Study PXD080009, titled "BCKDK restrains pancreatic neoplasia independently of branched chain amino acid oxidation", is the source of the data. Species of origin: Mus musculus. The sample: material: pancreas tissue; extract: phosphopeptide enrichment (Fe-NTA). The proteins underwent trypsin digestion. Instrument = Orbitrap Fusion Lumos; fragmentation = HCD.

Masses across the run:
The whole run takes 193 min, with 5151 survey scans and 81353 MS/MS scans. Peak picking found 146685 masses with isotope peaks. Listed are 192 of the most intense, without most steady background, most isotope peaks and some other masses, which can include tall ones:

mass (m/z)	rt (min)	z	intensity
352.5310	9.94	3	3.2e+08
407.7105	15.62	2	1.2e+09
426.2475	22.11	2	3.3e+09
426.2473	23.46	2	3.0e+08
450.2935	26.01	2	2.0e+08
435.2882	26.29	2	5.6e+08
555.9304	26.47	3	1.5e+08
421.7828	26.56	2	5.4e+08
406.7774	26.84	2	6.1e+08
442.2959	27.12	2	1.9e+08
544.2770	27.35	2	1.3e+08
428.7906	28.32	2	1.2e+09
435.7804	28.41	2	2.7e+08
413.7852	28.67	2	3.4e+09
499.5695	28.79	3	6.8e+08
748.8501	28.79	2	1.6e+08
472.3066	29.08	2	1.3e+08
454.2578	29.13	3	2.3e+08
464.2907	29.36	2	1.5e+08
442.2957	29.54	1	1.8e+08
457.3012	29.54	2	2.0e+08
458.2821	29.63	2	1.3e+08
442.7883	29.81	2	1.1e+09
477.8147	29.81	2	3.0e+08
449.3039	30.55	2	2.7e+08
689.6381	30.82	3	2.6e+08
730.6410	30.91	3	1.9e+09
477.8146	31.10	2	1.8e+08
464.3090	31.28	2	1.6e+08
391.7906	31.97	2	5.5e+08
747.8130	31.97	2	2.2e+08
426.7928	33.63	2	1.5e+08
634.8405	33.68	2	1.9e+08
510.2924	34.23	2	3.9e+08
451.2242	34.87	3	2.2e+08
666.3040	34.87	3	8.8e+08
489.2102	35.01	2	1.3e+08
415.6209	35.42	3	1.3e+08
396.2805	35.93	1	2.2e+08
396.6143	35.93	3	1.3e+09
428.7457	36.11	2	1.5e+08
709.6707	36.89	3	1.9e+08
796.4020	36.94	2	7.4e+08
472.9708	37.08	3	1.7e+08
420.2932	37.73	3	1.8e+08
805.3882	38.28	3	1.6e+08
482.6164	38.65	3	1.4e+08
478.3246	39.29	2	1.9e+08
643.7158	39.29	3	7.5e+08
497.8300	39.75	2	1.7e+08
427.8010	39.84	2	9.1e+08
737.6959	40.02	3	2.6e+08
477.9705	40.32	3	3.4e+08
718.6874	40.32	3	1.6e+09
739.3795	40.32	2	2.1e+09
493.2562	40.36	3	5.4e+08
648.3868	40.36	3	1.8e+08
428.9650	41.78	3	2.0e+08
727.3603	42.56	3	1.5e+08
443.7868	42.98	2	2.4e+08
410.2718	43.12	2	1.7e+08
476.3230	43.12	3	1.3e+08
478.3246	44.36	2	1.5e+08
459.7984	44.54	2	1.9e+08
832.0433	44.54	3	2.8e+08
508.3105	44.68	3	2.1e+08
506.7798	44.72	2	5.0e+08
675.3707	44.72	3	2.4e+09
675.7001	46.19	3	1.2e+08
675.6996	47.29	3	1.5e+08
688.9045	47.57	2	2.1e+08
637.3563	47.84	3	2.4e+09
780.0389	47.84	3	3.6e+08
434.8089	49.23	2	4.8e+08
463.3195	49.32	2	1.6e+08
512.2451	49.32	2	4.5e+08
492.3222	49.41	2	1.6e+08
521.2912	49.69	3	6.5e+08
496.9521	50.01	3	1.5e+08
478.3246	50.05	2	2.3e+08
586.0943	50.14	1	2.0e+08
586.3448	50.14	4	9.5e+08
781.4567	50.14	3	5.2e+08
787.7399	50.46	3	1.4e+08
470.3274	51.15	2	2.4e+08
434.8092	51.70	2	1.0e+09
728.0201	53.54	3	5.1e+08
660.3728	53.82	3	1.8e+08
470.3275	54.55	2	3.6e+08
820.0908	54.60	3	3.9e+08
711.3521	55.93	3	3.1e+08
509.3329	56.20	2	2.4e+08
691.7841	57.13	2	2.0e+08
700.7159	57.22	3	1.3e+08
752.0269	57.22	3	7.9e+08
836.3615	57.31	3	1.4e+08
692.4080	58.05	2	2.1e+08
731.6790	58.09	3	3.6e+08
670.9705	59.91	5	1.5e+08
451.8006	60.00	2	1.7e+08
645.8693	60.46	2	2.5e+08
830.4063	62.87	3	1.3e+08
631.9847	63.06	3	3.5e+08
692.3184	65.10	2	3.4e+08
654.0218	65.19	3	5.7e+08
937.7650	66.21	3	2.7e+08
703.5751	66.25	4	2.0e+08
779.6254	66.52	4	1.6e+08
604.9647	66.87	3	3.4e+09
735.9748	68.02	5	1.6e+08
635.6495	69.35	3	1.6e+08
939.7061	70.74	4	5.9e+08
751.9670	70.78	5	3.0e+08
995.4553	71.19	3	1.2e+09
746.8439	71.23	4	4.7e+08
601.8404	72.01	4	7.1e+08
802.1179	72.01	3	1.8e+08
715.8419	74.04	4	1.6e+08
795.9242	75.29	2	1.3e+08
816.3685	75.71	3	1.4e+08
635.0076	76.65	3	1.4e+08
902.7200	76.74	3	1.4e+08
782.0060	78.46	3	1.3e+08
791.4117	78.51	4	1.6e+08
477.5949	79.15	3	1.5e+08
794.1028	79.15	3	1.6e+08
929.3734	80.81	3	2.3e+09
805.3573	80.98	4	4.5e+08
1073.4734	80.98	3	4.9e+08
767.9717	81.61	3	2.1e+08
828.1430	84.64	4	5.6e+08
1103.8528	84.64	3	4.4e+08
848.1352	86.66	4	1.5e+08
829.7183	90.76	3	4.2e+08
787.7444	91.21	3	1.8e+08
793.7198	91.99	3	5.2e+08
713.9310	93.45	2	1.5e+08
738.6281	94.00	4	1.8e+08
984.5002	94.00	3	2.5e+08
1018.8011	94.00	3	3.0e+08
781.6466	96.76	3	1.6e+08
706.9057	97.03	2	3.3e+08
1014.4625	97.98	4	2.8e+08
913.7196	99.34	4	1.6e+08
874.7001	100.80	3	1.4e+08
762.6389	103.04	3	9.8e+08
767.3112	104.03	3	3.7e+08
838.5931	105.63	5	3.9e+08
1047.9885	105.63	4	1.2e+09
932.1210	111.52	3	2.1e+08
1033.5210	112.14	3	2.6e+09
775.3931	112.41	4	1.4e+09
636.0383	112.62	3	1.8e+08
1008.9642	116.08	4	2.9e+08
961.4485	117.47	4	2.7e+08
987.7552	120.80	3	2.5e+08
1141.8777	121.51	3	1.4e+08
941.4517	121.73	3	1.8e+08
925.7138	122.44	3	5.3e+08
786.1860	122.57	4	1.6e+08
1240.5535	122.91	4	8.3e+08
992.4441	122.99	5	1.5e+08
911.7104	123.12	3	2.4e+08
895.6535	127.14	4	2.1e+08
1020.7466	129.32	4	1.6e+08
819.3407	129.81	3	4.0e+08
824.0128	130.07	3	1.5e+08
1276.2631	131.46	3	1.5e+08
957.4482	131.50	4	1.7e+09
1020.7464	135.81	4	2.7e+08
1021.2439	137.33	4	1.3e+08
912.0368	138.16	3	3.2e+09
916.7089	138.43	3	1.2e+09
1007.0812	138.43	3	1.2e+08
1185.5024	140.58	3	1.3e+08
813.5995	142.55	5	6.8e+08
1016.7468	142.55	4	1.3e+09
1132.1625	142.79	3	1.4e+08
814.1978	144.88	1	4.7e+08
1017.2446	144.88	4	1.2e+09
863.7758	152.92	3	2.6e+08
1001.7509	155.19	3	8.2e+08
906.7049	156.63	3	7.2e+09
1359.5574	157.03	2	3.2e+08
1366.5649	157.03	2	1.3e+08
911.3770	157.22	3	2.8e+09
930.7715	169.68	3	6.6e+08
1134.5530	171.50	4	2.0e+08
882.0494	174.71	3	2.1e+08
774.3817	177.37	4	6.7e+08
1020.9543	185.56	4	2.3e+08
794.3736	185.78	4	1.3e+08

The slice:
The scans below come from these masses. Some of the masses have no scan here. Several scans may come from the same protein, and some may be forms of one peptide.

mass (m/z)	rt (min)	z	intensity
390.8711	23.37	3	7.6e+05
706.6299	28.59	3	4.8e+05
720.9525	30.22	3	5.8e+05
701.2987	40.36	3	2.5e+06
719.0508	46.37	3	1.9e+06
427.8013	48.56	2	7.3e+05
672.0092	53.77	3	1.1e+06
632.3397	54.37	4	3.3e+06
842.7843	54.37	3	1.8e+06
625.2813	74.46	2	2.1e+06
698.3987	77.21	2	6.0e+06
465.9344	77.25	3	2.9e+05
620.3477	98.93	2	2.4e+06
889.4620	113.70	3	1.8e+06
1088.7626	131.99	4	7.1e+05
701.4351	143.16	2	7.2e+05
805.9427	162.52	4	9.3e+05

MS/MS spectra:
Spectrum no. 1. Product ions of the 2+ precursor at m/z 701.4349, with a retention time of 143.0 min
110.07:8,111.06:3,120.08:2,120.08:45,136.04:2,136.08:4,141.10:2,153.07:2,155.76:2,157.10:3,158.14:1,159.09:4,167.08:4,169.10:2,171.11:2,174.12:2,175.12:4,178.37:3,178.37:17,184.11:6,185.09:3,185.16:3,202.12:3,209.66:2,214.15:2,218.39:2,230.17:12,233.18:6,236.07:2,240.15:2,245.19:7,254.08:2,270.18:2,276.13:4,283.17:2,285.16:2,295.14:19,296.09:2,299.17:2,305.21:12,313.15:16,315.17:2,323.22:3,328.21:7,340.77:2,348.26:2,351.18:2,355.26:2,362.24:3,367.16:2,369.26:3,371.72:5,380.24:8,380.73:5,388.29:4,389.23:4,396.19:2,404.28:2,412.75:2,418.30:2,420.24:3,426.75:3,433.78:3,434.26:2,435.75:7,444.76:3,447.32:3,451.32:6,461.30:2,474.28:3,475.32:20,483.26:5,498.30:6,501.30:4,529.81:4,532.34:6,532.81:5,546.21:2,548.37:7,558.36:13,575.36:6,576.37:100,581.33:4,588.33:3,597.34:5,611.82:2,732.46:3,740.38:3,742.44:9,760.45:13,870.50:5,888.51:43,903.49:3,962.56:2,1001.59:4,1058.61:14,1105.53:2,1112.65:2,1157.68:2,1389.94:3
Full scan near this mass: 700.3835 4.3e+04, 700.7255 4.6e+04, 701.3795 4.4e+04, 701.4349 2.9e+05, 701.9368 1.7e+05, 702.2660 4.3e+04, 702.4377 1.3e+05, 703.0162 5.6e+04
Marked peaks: y2 +IL (245.19); b1 +[TMTpro]-G (362.24); b2 +L (475.32); b3 +T (576.37); b5 +PS (760.45); b6 +Q (888.51); b7 +I (1001.59); b8 +G (1058.61); b9 +V (1157.68); b3-H2O (558.36); b5-H2O (742.44); b6-H2O (870.50); a2 (447.32); a3 (548.37); a5 (732.46); int IGV (270.18); int PSQ-H2O (295.14); int QIG (299.17); int PSQ (313.15); int PSQIG (483.26); cleaved tag (305.21)
What it could be:
1. [TMTpro]-GLTPSQIGVIL (almost certain, 99%)
Protein: Small ribosomal subunit protein uS15 (Rps13, P62301)

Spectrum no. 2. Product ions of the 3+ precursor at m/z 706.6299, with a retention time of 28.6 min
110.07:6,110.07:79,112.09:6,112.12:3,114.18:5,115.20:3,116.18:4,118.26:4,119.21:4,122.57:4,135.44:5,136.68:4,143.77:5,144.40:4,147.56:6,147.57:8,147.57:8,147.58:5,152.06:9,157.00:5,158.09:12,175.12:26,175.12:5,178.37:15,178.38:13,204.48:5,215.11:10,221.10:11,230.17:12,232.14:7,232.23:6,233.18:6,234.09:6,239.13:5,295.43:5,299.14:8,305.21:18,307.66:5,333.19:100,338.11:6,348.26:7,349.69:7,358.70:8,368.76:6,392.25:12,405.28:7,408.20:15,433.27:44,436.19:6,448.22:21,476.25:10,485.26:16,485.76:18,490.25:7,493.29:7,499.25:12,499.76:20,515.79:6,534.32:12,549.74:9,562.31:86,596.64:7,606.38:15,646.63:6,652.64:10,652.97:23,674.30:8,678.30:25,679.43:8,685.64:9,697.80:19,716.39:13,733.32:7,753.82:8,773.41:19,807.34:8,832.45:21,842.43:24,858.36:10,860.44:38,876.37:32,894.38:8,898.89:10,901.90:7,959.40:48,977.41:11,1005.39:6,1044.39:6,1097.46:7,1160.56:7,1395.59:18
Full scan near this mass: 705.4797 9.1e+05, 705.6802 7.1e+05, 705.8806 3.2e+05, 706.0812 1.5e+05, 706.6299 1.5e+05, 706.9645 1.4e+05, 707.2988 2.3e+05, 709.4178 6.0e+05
Marked peaks: y1 +R (175.12); y2 +G (232.14); y3 +T (333.19); y4 +D (448.22); y6 +TE (678.30); y7 +E (807.34); b1 +[TMTpro]-Q (433.27); b2 +E (562.31); b4 +PG (716.39); b5 +G (773.41); b6 +S (860.44); b7^2+ +H (499.25); y1-NH3 (158.09); y2-NH3 (215.11); y8-H3PO4 (876.37); b6-H2O (842.43); b7-H2O^2+ (490.25); a1 (405.28); a2 (534.32); a6 (832.45); int PGGS (299.14); int PGGSH (436.19); imm(H) (110.07); imm(R-NH3) (112.09); cleaved tag (305.21)
What it could be:
1. [TMTpro]-QEPGGSHM[Oxidation]S[Phospho]ETEDTGR (highly likely, 90%)
2. [TMTpro]-QEPGGS[Phospho]HM[Oxidation]SETEDTGR (less likely, 10%)
The site of the modification is ambiguous.
Protein: G patch domain-containing protein 8 (Gpatch8, A2A6A1)

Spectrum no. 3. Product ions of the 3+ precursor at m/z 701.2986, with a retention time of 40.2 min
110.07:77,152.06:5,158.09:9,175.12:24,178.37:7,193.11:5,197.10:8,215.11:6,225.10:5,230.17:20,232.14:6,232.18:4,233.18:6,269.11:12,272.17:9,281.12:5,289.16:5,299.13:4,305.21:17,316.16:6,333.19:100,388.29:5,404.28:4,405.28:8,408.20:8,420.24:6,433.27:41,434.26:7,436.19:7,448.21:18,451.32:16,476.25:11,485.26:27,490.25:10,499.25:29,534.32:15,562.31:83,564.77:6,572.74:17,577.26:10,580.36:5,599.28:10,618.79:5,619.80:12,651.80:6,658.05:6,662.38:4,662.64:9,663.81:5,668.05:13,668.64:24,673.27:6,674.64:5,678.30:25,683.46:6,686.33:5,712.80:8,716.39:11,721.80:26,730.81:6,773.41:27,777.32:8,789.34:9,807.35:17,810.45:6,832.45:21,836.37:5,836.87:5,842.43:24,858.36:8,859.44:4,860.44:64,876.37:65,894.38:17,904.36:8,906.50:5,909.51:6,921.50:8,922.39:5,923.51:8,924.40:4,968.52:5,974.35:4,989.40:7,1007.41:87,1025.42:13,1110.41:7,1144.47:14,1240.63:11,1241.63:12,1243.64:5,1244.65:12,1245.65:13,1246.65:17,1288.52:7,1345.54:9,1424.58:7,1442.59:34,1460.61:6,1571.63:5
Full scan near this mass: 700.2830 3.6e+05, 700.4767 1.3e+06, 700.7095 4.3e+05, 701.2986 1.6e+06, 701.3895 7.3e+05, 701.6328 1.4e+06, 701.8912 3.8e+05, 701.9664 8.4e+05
Relative to scan 2, the neutral mass is about 15.99 Da lighter. Recurring here: that scan's b6, b7^2+, y1, y2, y3, y4, y6 and y7.
Marked peaks: y1 +R (175.12); y2 +G (232.14); y3 +T (333.19); y4 +D (448.21); y5 +E (577.26); y6 +T (678.30); y7 +E (807.35); y8 +S[Phospho] (974.35); b1 +[TMTpro]-Q (433.27); b2 +E (562.31); b4 +PG (716.39); b5 +G (773.41); b6 +S (860.44); b7^2+ +H (499.25); b8^2+ +M (564.77); b10 +S[Phospho]E (1424.58); b10^2+ (712.80); y1-NH3 (158.09); y2-NH3 (215.11); y3-NH3 (316.16); y7-H2O (789.34); y8-H3PO4 (876.37); y9-H3PO4 (1007.41); y10-H3PO4 (1144.47); y10-H3PO4^2+ (572.74); y12-H3PO4 (1288.52); y13-H3PO4 (1345.54); y13-H3PO4^2+ (673.27); y14-H3PO4 (1442.59); y14-H3PO4^2+ (721.80); y15-H3PO4 (1571.63); b6-H2O (842.43); b7-H2O^2+ (490.25); b9-H3PO4^2+ (599.28); b10-H3PO4^2+ (663.81); b13-H3PO4^2+ (836.37); a2 (534.32); a6 (832.45); p-H3PO4^3+ (668.64); int SH-CO (197.10); int SH (225.10); int HM (269.11); int PGGS (299.13); int PGGSH (436.19); imm(H) (110.07); cleaved tag (305.21); b13-H3PO4^2+ iso1 (836.87)
What it could be:
1. [TMTpro]-QEPGGSHMS[Phospho]ETEDTGR (almost certain, 99%)
Protein: G patch domain-containing protein 8 (Gpatch8, A2A6A1)

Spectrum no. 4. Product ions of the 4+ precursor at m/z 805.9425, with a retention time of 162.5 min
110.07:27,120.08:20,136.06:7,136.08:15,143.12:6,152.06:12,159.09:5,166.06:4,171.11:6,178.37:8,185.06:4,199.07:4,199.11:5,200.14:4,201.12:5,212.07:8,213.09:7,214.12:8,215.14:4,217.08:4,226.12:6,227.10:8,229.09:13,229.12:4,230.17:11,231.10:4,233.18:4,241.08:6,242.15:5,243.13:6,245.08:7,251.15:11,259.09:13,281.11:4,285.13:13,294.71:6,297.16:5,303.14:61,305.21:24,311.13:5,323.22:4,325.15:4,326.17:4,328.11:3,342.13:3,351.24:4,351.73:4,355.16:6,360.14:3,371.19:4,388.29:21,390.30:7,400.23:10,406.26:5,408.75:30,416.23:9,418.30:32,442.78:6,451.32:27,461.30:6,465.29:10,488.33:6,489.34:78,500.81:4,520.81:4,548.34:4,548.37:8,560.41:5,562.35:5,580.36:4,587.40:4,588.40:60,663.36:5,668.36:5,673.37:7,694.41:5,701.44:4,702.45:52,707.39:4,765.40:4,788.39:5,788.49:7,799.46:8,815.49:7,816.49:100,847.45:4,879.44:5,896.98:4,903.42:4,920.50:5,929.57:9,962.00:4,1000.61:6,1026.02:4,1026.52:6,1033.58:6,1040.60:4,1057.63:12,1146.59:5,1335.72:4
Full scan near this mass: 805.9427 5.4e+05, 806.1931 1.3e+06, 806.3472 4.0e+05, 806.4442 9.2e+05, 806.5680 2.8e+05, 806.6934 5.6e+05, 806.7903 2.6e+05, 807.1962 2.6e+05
Marked peaks: y2 +HF (303.14); y3 +I (416.23); y6 +GTV (673.37); y7 +D (788.39); y8 +D (903.42); y9 +K[TMTpro] (1335.72); y9^2+ (668.36); y12^2+ +NMI (847.45); y13^2+ +V (896.98); y15^2+ +EE (1026.02); y18^2+ +AGI (1146.59); b1 +[TMTpro]-L (418.30); b2 +A (489.34); b3 +V (588.40); b4 +N (702.45); b5 +N (816.49); b6 +I (929.57); b7 +A (1000.61); b8 +G (1057.63); y2-H2O (285.13); b5-NH3 (799.46); b8-NH3 (1040.60); a1 (390.30); a3 (560.41); a5 (788.49); int AV-CO (143.12); int AV (171.11); int TV (201.12); int VN (214.12); int IE-CO (215.14); int NN (229.09); int EV (229.12); int EE-CO (231.10); int EE-H2O (241.08); int IAG (242.15); int IE (243.13); int IH (251.15); int EE (259.09); int AGIE (371.19); int K[TMTpro]D (548.34); int K[TMTpro]DD (663.36); imm(H) (110.07); imm(F) (120.08); cleaved tag (305.21); y15^2+ iso1 (1026.52)
What it could be:
1. [TMTpro]-LAVNNIAGIEEVNMIK[TMTpro]DDGTVIHF (almost certain, 99%)
Protein: Transcription factor BTF3 homolog 4 (Btf3l4, Q9CQH7)

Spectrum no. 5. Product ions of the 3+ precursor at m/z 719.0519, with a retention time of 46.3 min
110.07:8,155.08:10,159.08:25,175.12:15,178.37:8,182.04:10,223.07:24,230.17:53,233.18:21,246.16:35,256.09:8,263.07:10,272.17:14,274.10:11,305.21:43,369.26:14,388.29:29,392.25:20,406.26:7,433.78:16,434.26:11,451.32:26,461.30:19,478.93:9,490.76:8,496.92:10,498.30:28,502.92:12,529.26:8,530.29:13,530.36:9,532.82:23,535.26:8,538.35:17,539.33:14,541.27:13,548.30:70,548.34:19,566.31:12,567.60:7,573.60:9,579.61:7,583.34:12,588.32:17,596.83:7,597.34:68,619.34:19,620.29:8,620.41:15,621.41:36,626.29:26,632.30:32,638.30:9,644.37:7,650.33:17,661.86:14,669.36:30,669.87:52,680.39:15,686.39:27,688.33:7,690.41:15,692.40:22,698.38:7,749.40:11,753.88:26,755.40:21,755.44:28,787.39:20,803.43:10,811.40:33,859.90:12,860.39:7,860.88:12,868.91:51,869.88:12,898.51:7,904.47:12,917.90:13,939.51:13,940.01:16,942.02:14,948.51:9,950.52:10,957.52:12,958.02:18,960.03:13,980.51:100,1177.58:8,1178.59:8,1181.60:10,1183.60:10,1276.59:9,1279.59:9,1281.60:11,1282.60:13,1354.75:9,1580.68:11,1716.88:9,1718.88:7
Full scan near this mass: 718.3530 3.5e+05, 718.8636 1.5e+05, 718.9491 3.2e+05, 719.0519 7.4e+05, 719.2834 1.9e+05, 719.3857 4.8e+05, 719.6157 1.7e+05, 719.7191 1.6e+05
Marked peaks: y1 +K[TMTpro] (451.32); y2 +S (538.35); y3 +C[Carbamidomethyl] (698.38); y4 +G (755.40); y6 +PQ (980.51); y6^2+ (490.76); y8^2+ +PK[TMTpro] (755.44); b1 +[TMTpro]-S (392.25); b5^2+ (588.32); b3-H3PO4 (548.30); b5-H3PO4^2+ (539.33); p-H3PO4^3+ (686.39); cleaved tag (305.21)
What it could be:
1. [TMTpro]-SSS[Phospho]PK[TMTpro]PQGC[Carbamidomethyl]SK[TMTpro] (more likely than not, 75%)
2. [TMTpro]-SS[Phospho]SPK[TMTpro]PQGC[Carbamidomethyl]SK[TMTpro] (less likely, 20%)
The site of the modification is ambiguous.
Protein: G patch domain-containing protein 8 (Gpatch8, A2A6A1)

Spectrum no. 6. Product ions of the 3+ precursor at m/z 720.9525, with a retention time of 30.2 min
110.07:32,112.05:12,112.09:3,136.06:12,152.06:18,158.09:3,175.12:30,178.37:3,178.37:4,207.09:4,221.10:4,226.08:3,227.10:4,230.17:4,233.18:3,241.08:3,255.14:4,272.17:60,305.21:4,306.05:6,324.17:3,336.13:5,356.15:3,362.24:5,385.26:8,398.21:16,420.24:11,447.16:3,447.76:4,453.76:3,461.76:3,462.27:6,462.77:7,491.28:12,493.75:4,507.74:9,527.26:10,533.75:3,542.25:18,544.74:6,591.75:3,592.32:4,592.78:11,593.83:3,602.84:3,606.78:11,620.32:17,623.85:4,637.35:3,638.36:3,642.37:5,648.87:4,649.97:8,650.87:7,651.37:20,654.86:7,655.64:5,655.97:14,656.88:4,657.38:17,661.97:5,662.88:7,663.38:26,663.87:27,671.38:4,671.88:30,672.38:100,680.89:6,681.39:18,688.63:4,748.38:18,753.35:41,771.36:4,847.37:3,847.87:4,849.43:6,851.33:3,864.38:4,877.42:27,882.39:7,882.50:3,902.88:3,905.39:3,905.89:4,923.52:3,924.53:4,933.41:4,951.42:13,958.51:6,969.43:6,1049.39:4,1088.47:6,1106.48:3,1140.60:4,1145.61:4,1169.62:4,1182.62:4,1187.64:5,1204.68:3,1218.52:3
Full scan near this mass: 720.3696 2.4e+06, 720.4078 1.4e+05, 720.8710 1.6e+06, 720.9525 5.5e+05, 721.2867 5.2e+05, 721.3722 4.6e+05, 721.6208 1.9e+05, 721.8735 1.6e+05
Marked peaks: y1 +R (175.12); y2 +P (272.17); y7 (851.33); b1 +[TMTpro]-G (362.24); b2 +E (491.28); b3 +E (620.32); b4 +Q (748.38); b5 +E (877.42); b6^2+ +H (507.74); y1-NH3 (158.09); y2-NH3 (255.14); y4-H3PO4 (398.21); y5-H3PO4 (527.26); y7-H3PO4 (753.35); y8-H3PO4 (882.39); y9-H3PO4 (1049.39); b7-H3PO4^2+ (542.25); b8-H3PO4^2+ (606.78); a3 (592.32); a5 (849.43); int EPE (356.15); imm(H) (110.07); imm(R-NH3) (112.09); cleaved tag (305.21)
What it could be:
1. [TMTpro]-GEEQEHS[Phospho]EPEEGS[Phospho]PR (almost certain, 99%)
Protein: G patch domain-containing protein 8 (Gpatch8, A2A6A1)

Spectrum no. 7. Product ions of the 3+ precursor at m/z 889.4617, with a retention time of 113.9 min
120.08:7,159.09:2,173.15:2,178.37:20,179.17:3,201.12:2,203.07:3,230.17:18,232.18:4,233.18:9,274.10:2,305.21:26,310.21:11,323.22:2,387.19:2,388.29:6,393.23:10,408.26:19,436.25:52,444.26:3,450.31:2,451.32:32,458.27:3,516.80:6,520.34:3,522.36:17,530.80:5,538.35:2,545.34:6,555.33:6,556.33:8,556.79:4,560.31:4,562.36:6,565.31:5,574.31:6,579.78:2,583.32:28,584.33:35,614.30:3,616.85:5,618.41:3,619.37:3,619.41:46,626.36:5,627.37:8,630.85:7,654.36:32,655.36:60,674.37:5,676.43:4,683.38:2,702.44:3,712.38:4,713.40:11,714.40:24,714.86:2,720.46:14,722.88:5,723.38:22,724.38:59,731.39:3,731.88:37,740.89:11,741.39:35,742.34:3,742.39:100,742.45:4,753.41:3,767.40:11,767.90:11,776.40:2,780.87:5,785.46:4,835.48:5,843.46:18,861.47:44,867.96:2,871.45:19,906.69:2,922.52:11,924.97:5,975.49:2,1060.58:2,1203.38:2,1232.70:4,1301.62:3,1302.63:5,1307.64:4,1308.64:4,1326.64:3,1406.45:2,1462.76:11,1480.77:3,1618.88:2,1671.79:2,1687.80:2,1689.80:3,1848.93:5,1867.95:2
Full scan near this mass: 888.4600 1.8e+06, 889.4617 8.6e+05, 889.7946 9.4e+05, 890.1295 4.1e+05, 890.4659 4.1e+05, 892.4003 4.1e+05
Marked peaks: y1 +K[TMTpro] (451.32); y2 +A (522.36); y3 +P (619.41); y3^2+ (310.21); y4 +T (720.46); y5 +D (835.48); y6 +S (922.52); b2 +[TMTpro]-TR (562.36); b7^2+ (579.78); b11^2+ (780.87); y4-H2O (702.44); b2-NH3 (545.34); b5-H3PO4 (785.46); b5-H3PO4^2+ (393.23); b7-H3PO4 (1060.58); b7-H3PO4^2+ (530.80); b8-H3PO4^2+ (574.31); b8-H2O^2+ (614.30); b9-H3PO4^2+ (630.85); b10-H3PO4^2+ (674.37); b11-H3PO4 (1462.76); b11-H3PO4^2+ (731.88); b12-H3PO4^2+ (767.40); b15-H3PO4 (1848.93); b15-H3PO4^2+ (924.97); b16-H3PO4^2+ (975.49); int SDA (274.10); int LSDA (387.19); imm(F) (120.08); cleaved tag (305.21); b12-H3PO4^2+ iso1 (767.90)
What it could be:
1. [TMTpro]-TRPGS[Phospho]FQSLSDALSDTPAK[TMTpro] (almost certain, 99%)
Protein: Spermatogenesis-defective protein 39 homolog (Vipas39, Q8BGQ1)

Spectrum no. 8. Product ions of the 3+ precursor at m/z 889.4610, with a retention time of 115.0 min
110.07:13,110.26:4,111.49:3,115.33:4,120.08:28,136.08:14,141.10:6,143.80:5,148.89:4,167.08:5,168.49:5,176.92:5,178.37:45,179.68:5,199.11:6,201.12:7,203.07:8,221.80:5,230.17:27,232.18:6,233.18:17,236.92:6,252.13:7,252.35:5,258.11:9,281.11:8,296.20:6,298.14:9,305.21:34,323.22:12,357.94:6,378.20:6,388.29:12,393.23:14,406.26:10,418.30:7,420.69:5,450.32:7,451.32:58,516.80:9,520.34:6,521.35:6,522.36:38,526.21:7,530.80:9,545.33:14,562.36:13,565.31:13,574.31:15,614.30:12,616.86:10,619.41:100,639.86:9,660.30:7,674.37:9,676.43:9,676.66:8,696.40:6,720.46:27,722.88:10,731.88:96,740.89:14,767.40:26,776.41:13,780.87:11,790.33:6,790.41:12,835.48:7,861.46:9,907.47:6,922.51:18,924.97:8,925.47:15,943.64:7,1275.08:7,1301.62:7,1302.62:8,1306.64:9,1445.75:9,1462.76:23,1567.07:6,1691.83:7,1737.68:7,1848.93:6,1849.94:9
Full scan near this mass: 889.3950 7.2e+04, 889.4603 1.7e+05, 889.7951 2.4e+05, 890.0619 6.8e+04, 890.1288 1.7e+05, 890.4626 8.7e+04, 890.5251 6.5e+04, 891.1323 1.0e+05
Same precursor as scan 7. Recurring here: scan 7's b2, b11^2+, y1, y2, y3, y4, y5 and y6.
Marked peaks: y1 +K[TMTpro] (451.32); y2 +A (522.36); y3 +P (619.41); y4 +T (720.46); y5 +D (835.48); y6 +S (922.51); b1 +[TMTpro]-T (406.26); b2 +R (562.36); b11^2+ (780.87); b2-NH3 (545.33); b5-H3PO4^2+ (393.23); b7-H3PO4^2+ (530.80); b8-H3PO4^2+ (574.31); b8-H2O^2+ (614.30); b10-H3PO4^2+ (674.37); b11-H3PO4 (1462.76); b11-H3PO4^2+ (731.88); b12-H3PO4^2+ (767.40); b15-H3PO4 (1848.93); b15-H3PO4^2+ (924.97); int TP (199.11); int SL (201.12); int SD (203.07); imm(F) (120.08); cleaved tag (305.21); b15-H3PO4^2+ iso1 (925.47); b15-H3PO4 iso1 (1849.94)
What it could be:
1. [TMTpro]-TRPGS[Phospho]FQSLSDALSDTPAK[TMTpro] (almost certain, 98%)
Protein: Spermatogenesis-defective protein 39 homolog (Vipas39, Q8BGQ1)

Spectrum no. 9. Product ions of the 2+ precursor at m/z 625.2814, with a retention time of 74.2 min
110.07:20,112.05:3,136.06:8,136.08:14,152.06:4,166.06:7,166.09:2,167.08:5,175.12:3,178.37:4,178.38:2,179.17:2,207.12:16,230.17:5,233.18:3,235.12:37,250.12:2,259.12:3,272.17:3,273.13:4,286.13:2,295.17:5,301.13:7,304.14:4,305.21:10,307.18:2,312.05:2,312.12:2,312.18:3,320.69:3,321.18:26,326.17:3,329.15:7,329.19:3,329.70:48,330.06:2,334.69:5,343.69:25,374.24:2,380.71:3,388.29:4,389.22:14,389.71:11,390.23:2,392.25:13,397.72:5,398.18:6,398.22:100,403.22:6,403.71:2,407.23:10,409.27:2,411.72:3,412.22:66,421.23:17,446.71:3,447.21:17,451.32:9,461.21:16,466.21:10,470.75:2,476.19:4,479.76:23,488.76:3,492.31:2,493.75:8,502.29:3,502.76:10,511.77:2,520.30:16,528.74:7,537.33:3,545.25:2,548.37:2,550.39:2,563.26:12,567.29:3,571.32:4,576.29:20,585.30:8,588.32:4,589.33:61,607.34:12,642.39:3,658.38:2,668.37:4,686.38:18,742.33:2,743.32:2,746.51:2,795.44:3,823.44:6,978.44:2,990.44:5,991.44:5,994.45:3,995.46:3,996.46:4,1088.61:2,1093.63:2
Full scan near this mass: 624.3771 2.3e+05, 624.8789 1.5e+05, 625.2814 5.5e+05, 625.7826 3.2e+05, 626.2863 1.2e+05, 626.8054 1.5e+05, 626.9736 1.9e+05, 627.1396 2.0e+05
Marked peaks: y1 +F (166.09); y2 +Y (329.15); y3 +H (466.21); y4 +P (563.26); b1 +[TMTpro]-S (392.25); b2 +Q (520.30); b5^2+ +S[Phospho]PH (461.21); y4-H2O (545.25); b2-H2O (502.29); b3-H3PO4 (589.33); b4-H3PO4 (686.38); b5-H3PO4 (823.44); b5-H3PO4^2+ (412.22); b6-H3PO4^2+ (493.75); a2 (492.31); p-H3PO4^2+ (576.29); int PHY (398.18); imm(H) (110.07); imm(Y) (136.08); cleaved tag (305.21)
What it could be:
1. [TMTpro]-SQS[Phospho]PHYF (almost certain, 99%)
Protein: G patch domain-containing protein 8 (Gpatch8, A2A6A1)

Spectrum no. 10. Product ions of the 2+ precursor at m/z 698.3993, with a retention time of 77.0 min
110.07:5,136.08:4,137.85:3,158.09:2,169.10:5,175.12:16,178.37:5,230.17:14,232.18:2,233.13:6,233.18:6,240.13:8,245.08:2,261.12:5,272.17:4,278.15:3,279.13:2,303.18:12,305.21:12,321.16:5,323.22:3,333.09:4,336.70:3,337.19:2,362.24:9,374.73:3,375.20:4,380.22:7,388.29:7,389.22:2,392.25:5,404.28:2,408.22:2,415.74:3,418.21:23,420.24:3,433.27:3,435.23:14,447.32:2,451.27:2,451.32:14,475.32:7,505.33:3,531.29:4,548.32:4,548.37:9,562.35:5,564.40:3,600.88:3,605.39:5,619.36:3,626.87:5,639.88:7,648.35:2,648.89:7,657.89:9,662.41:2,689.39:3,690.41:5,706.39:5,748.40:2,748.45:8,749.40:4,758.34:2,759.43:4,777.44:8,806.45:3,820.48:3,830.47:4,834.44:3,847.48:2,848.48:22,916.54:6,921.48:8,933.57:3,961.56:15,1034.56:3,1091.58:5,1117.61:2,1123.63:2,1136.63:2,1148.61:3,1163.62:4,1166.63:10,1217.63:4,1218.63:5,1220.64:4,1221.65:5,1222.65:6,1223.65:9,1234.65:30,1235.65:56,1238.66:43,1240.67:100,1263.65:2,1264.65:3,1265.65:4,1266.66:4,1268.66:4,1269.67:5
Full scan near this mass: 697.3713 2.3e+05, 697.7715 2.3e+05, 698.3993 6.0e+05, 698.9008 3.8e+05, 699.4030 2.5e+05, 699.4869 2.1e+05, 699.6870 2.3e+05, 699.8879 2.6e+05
Marked peaks: y1 +R (175.12); y3 +PY (435.23); y4 +L (548.32); y5 +A (619.36); y6 +S (706.39); y7 +Q (834.44); y8 +S (921.48); y9 +L (1034.56); b1 +[TMTpro]-G (362.24); b2 +L (475.32); b3 +S (562.35); b4 +Q (690.41); b5 +S (777.44); b6 +A (848.48); b7 +L (961.56); y1-NH3 (158.09); y2-NH3 (321.16); y3-NH3 (418.21); y4-NH3 (531.29); b5-H2O (759.43); b6-H2O (830.47); a2 (447.32); a4 (662.41); a6 (820.48); a7 (933.57); p-H2O^2+ (689.39); imm(Y) (136.08); cleaved tag (305.21)
What it could be:
1. [TMTpro]-GLSQSALPYR (almost certain, 99%)
Protein: Small ribosomal subunit protein uS15 (Rps13, P62301)

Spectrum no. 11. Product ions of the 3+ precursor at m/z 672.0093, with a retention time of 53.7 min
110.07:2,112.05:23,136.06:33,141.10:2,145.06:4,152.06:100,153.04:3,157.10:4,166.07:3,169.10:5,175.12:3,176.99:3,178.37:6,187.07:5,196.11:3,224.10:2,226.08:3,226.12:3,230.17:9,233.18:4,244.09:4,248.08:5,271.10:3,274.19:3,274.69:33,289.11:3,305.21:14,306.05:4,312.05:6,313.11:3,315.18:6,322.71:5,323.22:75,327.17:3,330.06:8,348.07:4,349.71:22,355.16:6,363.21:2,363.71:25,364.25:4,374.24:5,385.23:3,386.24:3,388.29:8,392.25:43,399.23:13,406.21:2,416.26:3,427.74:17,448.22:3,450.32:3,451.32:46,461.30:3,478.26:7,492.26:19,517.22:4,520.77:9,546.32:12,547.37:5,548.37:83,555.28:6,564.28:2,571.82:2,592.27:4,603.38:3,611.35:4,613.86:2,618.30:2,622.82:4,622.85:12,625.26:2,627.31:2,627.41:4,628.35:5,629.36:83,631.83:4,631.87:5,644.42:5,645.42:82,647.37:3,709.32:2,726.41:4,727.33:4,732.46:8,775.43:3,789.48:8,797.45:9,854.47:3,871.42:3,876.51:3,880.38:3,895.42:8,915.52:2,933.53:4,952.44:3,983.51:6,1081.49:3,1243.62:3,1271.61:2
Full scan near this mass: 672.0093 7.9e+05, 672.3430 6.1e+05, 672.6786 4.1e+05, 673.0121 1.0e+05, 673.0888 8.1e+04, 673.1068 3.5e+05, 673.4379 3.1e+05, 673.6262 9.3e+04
Marked peaks: y1 +K[TMTpro] (451.32); y2 +P (548.37); y2^2+ (274.69); y3 +P (645.42); y3^2+ (323.22); y4 +S (732.46); y5 +G (789.48); y6 +S (876.51); y7 +G (933.53); b1 +[TMTpro]-S (392.25); b3 +PG (546.32); b4 +T[Phospho] (727.33); b6 +PA (895.42); b7 +G (952.44); b8 +E (1081.49); y3-H2O (627.41); y5-H2O^2+ (386.24); y7-H2O (915.52); b4-H3PO4 (629.36); b4-H2O (709.32); b5-H3PO4 (726.41); b6-H3PO4 (797.45); b7-H3PO4 (854.47); b8-H3PO4 (983.51); b12-H3PO4 (1271.61); a1 (364.25); a2 (461.30); int PA-CO (141.10); int GS (145.06); int PA (169.10); int GE (187.07); int GEG-H2O (226.08); int PAG (226.12); int GEG (244.09); int GSGS (289.11); int PAGE (355.16); cleaved tag (305.21)
What it could be:
1. [TMTpro]-SPGT[Phospho]PAGEGSGSPPK[TMTpro] (almost certain, 99%)
Protein: Alpha-adducin (Add1, Q9QYC0)

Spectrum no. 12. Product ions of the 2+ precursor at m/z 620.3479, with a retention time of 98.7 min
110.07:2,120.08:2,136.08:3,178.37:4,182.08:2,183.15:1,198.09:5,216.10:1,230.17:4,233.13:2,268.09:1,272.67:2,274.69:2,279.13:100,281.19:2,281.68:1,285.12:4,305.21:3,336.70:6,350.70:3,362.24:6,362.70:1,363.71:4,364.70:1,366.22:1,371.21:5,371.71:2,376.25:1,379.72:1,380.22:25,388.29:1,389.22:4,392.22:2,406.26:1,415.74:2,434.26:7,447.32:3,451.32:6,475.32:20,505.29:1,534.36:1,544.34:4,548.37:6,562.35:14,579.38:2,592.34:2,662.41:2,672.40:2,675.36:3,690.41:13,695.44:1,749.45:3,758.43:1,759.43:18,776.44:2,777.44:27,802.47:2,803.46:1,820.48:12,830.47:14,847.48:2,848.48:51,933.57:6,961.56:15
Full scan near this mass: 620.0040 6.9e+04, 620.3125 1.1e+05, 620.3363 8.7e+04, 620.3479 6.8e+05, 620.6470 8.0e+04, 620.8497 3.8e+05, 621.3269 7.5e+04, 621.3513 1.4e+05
Compared with scan 10, this peptide measures about 156.10 Da lighter. Shared peaks include that scan's b1, b2, b3, b4, b5, b6 and b7. Moved by the same mass: that scan's y3 to 279.13 (y2 here), y4 to 392.22 (y3 here).
Marked peaks: y1 +Y (182.08); y2 +P (279.13); y3 +L (392.22); b1 +[TMTpro]-G (362.24); b2 +L (475.32); b3 +S (562.35); b4 +Q (690.41); b5 +S (777.44); b6 +A (848.48); b7 +L (961.56); b3-H2O (544.34); b4-H2O (672.40); b5-H2O (759.43); b6-H2O (830.47); a2 (447.32); a3 (534.36); a4 (662.41); a5 (749.45); a6 (820.48); a7 (933.57); int SQ-H2O (198.09); int SQ (216.10); imm(Y) (136.08); cleaved tag (305.21)
What it could be:
1. [TMTpro]-GLSQSALPY (almost certain, 99%)
Protein: Small ribosomal subunit protein uS15 (Rps13, P62301)

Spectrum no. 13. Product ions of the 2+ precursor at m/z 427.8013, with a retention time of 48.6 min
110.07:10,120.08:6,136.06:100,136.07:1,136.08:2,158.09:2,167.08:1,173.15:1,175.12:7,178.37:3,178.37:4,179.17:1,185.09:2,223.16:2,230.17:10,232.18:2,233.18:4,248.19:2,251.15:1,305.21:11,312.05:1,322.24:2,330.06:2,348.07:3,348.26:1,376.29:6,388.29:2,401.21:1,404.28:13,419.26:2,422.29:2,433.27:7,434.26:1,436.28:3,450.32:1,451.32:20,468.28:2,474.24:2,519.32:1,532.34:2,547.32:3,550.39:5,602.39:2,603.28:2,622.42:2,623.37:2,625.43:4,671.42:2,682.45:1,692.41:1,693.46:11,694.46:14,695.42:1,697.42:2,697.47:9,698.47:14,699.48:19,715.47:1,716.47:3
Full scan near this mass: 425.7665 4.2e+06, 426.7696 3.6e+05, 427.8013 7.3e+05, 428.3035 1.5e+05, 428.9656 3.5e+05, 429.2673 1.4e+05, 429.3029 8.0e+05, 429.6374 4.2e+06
Marked peaks: -
What it could be: no reliable match

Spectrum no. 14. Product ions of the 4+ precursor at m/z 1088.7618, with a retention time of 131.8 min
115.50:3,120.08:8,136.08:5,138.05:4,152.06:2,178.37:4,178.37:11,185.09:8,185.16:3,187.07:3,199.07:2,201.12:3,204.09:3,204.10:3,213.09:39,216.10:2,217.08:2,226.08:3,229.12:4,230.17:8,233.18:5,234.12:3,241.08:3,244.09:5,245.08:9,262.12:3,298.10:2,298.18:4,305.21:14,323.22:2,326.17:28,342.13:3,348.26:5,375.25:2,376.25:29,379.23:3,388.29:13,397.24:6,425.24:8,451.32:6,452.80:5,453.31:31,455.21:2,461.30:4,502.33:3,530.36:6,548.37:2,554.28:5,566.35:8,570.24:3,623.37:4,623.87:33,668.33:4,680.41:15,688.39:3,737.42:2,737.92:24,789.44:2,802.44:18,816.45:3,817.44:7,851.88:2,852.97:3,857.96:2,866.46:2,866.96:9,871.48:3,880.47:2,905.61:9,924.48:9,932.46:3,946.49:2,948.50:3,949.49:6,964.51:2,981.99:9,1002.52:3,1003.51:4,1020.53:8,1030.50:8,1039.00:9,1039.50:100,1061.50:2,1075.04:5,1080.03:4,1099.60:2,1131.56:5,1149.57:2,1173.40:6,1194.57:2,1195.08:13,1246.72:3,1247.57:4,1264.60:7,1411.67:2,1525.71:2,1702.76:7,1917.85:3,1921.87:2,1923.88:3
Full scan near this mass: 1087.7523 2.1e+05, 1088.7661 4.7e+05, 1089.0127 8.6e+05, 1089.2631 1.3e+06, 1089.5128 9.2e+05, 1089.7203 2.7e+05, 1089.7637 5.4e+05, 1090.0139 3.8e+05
Marked peaks: y2 +AN (204.10); b1 +[TMTpro]-A (376.25); b3 +PK[TMTpro] (905.61); b3^2+ (453.31); b5^2+ +PE (566.35); b6 +D (1246.72); b6^2+ (623.87); b7^2+ +I (680.41); b8^2+ +D (737.92); b9^2+ +E (802.44); b10^2+ +E (866.96); b11^2+ +D (924.48); b12^2+ +D (981.99); b13^2+ +D (1039.50); b16^2+ +VPD (1195.08); y2-NH3 (187.07); y6-H3PO4 (948.50); b10-H2O^2+ (857.96); b13-H2O^2+ (1030.50); b14-H2O^2+ (1080.03); a1 (348.26); int PD-CO (185.09); int DI-CO (201.12); int PD (213.09); int EN-CO (216.10); int ED-CO (217.08); int EN-H2O (226.08); int DI (229.12); int NF-CO (234.12); int EN (244.09); int ED (245.08); int NF (262.12); int PDL (326.17); int PED (342.13); int VPDL (425.24); int PEDI (455.21); int PK[TMTpro] (530.36); int PDLVE (554.28); int PEDID (570.24); int PDLVEN (668.33); int PK[TMTpro]PED (871.48); imm(F) (120.08); cleaved tag (305.21)
What it could be:
1. [TMTpro]-APK[TMTpro]PEDIDEEDDDVPDLVENFDEAS[Phospho]K[TMTpro]NEAN (highly likely, 90%)
Protein: Transcription factor BTF3 homolog 4 (Btf3l4, Q9CQH7)

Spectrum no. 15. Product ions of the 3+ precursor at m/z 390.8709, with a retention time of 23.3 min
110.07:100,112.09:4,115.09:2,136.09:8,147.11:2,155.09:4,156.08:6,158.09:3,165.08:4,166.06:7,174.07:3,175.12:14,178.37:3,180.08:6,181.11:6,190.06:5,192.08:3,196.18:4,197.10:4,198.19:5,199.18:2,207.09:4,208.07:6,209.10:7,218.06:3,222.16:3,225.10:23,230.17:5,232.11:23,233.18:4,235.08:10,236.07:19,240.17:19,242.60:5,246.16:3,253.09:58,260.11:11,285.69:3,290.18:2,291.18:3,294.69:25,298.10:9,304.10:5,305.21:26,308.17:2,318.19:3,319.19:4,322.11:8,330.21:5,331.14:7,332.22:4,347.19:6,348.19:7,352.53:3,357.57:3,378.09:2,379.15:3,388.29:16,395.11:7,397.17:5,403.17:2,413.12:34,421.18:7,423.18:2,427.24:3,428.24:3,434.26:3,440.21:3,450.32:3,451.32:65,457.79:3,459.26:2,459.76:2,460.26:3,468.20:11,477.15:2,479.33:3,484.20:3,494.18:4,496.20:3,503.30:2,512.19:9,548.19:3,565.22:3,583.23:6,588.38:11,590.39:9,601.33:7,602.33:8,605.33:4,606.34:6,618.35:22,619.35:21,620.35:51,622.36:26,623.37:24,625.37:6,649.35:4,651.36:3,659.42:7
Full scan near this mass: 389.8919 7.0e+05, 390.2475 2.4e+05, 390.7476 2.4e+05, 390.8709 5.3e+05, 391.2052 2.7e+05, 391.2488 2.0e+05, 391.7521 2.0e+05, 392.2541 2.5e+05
Marked peaks: y1 +K[TMTpro] (451.32); y2 +H (588.38); y2^2+ (294.69); y3 +A (659.42); y3^2+ (330.21); y5^2+ +C[Carbamidomethyl]V (459.76); y6^3+ +H (352.53); b2 +DH (253.09); b3 +C[Carbamidomethyl] (413.12); b4 +V (512.19); b5 +A (583.23); b2-H2O (235.08); b3-H2O (395.11); b4-H2O (494.18); b5-H2O (565.22); a2 (225.10); a4 (484.20); int VAH (308.17); int C[Carbamidomethyl]VA (331.14); int HC[Carbamidomethyl]V (397.17); int HC[Carbamidomethyl]VA (468.20); imm(H) (110.07); cleaved tag (305.21)
What it could be:
1. DHC[Carbamidomethyl]VAHK[TMTpro] (highly likely, 95%)
Protein: Cytochrome b-c1 complex subunit 6, mitochondrial (Uqcrh, P99028)

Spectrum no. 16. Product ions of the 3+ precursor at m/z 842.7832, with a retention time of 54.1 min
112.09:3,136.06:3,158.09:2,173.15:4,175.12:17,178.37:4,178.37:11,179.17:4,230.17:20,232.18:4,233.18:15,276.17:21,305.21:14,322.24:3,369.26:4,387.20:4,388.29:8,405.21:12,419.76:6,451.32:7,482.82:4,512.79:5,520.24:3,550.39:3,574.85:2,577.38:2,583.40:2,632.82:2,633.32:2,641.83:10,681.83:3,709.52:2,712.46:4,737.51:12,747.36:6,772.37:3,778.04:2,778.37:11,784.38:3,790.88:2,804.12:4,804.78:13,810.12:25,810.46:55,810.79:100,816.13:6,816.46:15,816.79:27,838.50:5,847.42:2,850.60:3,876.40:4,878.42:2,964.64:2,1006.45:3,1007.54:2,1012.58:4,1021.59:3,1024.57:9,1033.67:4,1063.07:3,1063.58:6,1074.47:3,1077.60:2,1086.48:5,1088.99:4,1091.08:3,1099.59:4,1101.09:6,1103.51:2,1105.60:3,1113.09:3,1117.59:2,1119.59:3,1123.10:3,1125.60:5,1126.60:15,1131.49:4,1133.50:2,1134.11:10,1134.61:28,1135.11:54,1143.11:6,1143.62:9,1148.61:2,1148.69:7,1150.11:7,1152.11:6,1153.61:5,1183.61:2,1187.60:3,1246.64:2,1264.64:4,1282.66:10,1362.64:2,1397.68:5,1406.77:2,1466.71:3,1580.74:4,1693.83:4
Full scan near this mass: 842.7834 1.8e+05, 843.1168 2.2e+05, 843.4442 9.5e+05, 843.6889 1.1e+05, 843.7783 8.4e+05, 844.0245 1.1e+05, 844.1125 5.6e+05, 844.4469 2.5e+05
Marked peaks: y1 +R (175.12); y2 +T (276.17); y3 +E (405.21); y4 +D (520.24); y5 +L (633.32); y6 +N (747.36); y7 +E (876.40); b1 +[TMTpro]-K[TMTpro] (737.51); b1^2+ (369.26); y1-NH3 (158.09); y3-H2O (387.20); y9-H3PO4 (1074.47); y10-H3PO4 (1131.49); b5-H3PO4^2+ (712.46); b10-H3PO4^2+ (1012.58); a1 (709.52); p-H3PO4^3+ (810.12); imm(R-NH3) (112.09); cleaved tag (305.21); p-H3PO4^3+ iso1 (810.46); p-H3PO4^3+ iso2 (810.79)
What it could be:
1. [TMTpro]-K[TMTpro]QK[TMTpro]GS[Phospho]EENLDETR (almost certain, 99%)
Protein: Alpha-adducin (Add1, Q9QYC0)

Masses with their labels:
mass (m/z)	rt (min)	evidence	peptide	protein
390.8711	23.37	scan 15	DHC[Carbamidomethyl]VAHK[TMTpro]	Uqcrh
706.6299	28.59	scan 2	[TMTpro]-QEPGGSHM[Oxidation]S[Phospho]ETEDTGR (site uncertain)	Gpatch8
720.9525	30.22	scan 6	[TMTpro]-GEEQEHS[Phospho]EPEEGS[Phospho]PR	Gpatch8
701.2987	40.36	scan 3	[TMTpro]-QEPGGSHMS[Phospho]ETEDTGR	Gpatch8
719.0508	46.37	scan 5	[TMTpro]-SSS[Phospho]PK[TMTpro]PQGC[Carbamidomethyl]SK[TMTpro] (site uncertain)	Gpatch8
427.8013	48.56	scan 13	unknown	-
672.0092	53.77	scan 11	[TMTpro]-SPGT[Phospho]PAGEGSGSPPK[TMTpro]	Add1
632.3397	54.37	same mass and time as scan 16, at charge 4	[TMTpro]-K[TMTpro]QK[TMTpro]GS[Phospho]EENLDETR	Add1
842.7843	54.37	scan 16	[TMTpro]-K[TMTpro]QK[TMTpro]GS[Phospho]EENLDETR	Add1
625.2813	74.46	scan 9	[TMTpro]-SQS[Phospho]PHYF	Gpatch8
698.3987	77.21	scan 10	[TMTpro]-GLSQSALPYR	Rps13
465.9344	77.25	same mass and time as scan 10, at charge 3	[TMTpro]-GLSQSALPYR	Rps13
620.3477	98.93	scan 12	[TMTpro]-GLSQSALPY	Rps13
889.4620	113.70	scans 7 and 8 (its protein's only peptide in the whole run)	[TMTpro]-TRPGS[Phospho]FQSLSDALSDTPAK[TMTpro]	Vipas39 (rests on one peptide)
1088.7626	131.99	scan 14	[TMTpro]-APK[TMTpro]PEDIDEEDDDVPDLVENFDEAS[Phospho]K[TMTpro]NEAN	Btf3l4
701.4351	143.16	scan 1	[TMTpro]-GLTPSQIGVIL	Rps13
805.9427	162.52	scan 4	[TMTpro]-LAVNNIAGIEEVNMIK[TMTpro]DDGTVIHF	Btf3l4

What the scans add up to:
- Scans 1, 10 and 12: 3 peptides of Small ribosomal subunit protein uS15 (Rps13, P62301). These scans cover residues 10-19 and 44-54 of its 151 residues.
- Scans 2, 3, 5, 6 and 9: 4 peptides of G patch domain-containing protein 8 (Gpatch8, A2A6A1). These scans cover residues 437-447, 640-655, 1037-1043 and 1173-1187 of its 1505 residues.
- Scans 4 and 14: 2 peptides of Transcription factor BTF3 homolog 4 (Btf3l4, Q9CQH7). These scans cover residues 46-69 and 129-158 of its 158 residues.
- Scans 11 and 16: 2 peptides of Alpha-adducin (Add1, Q9QYC0). These scans cover residues 355-369 and 582-594 of its 735 residues.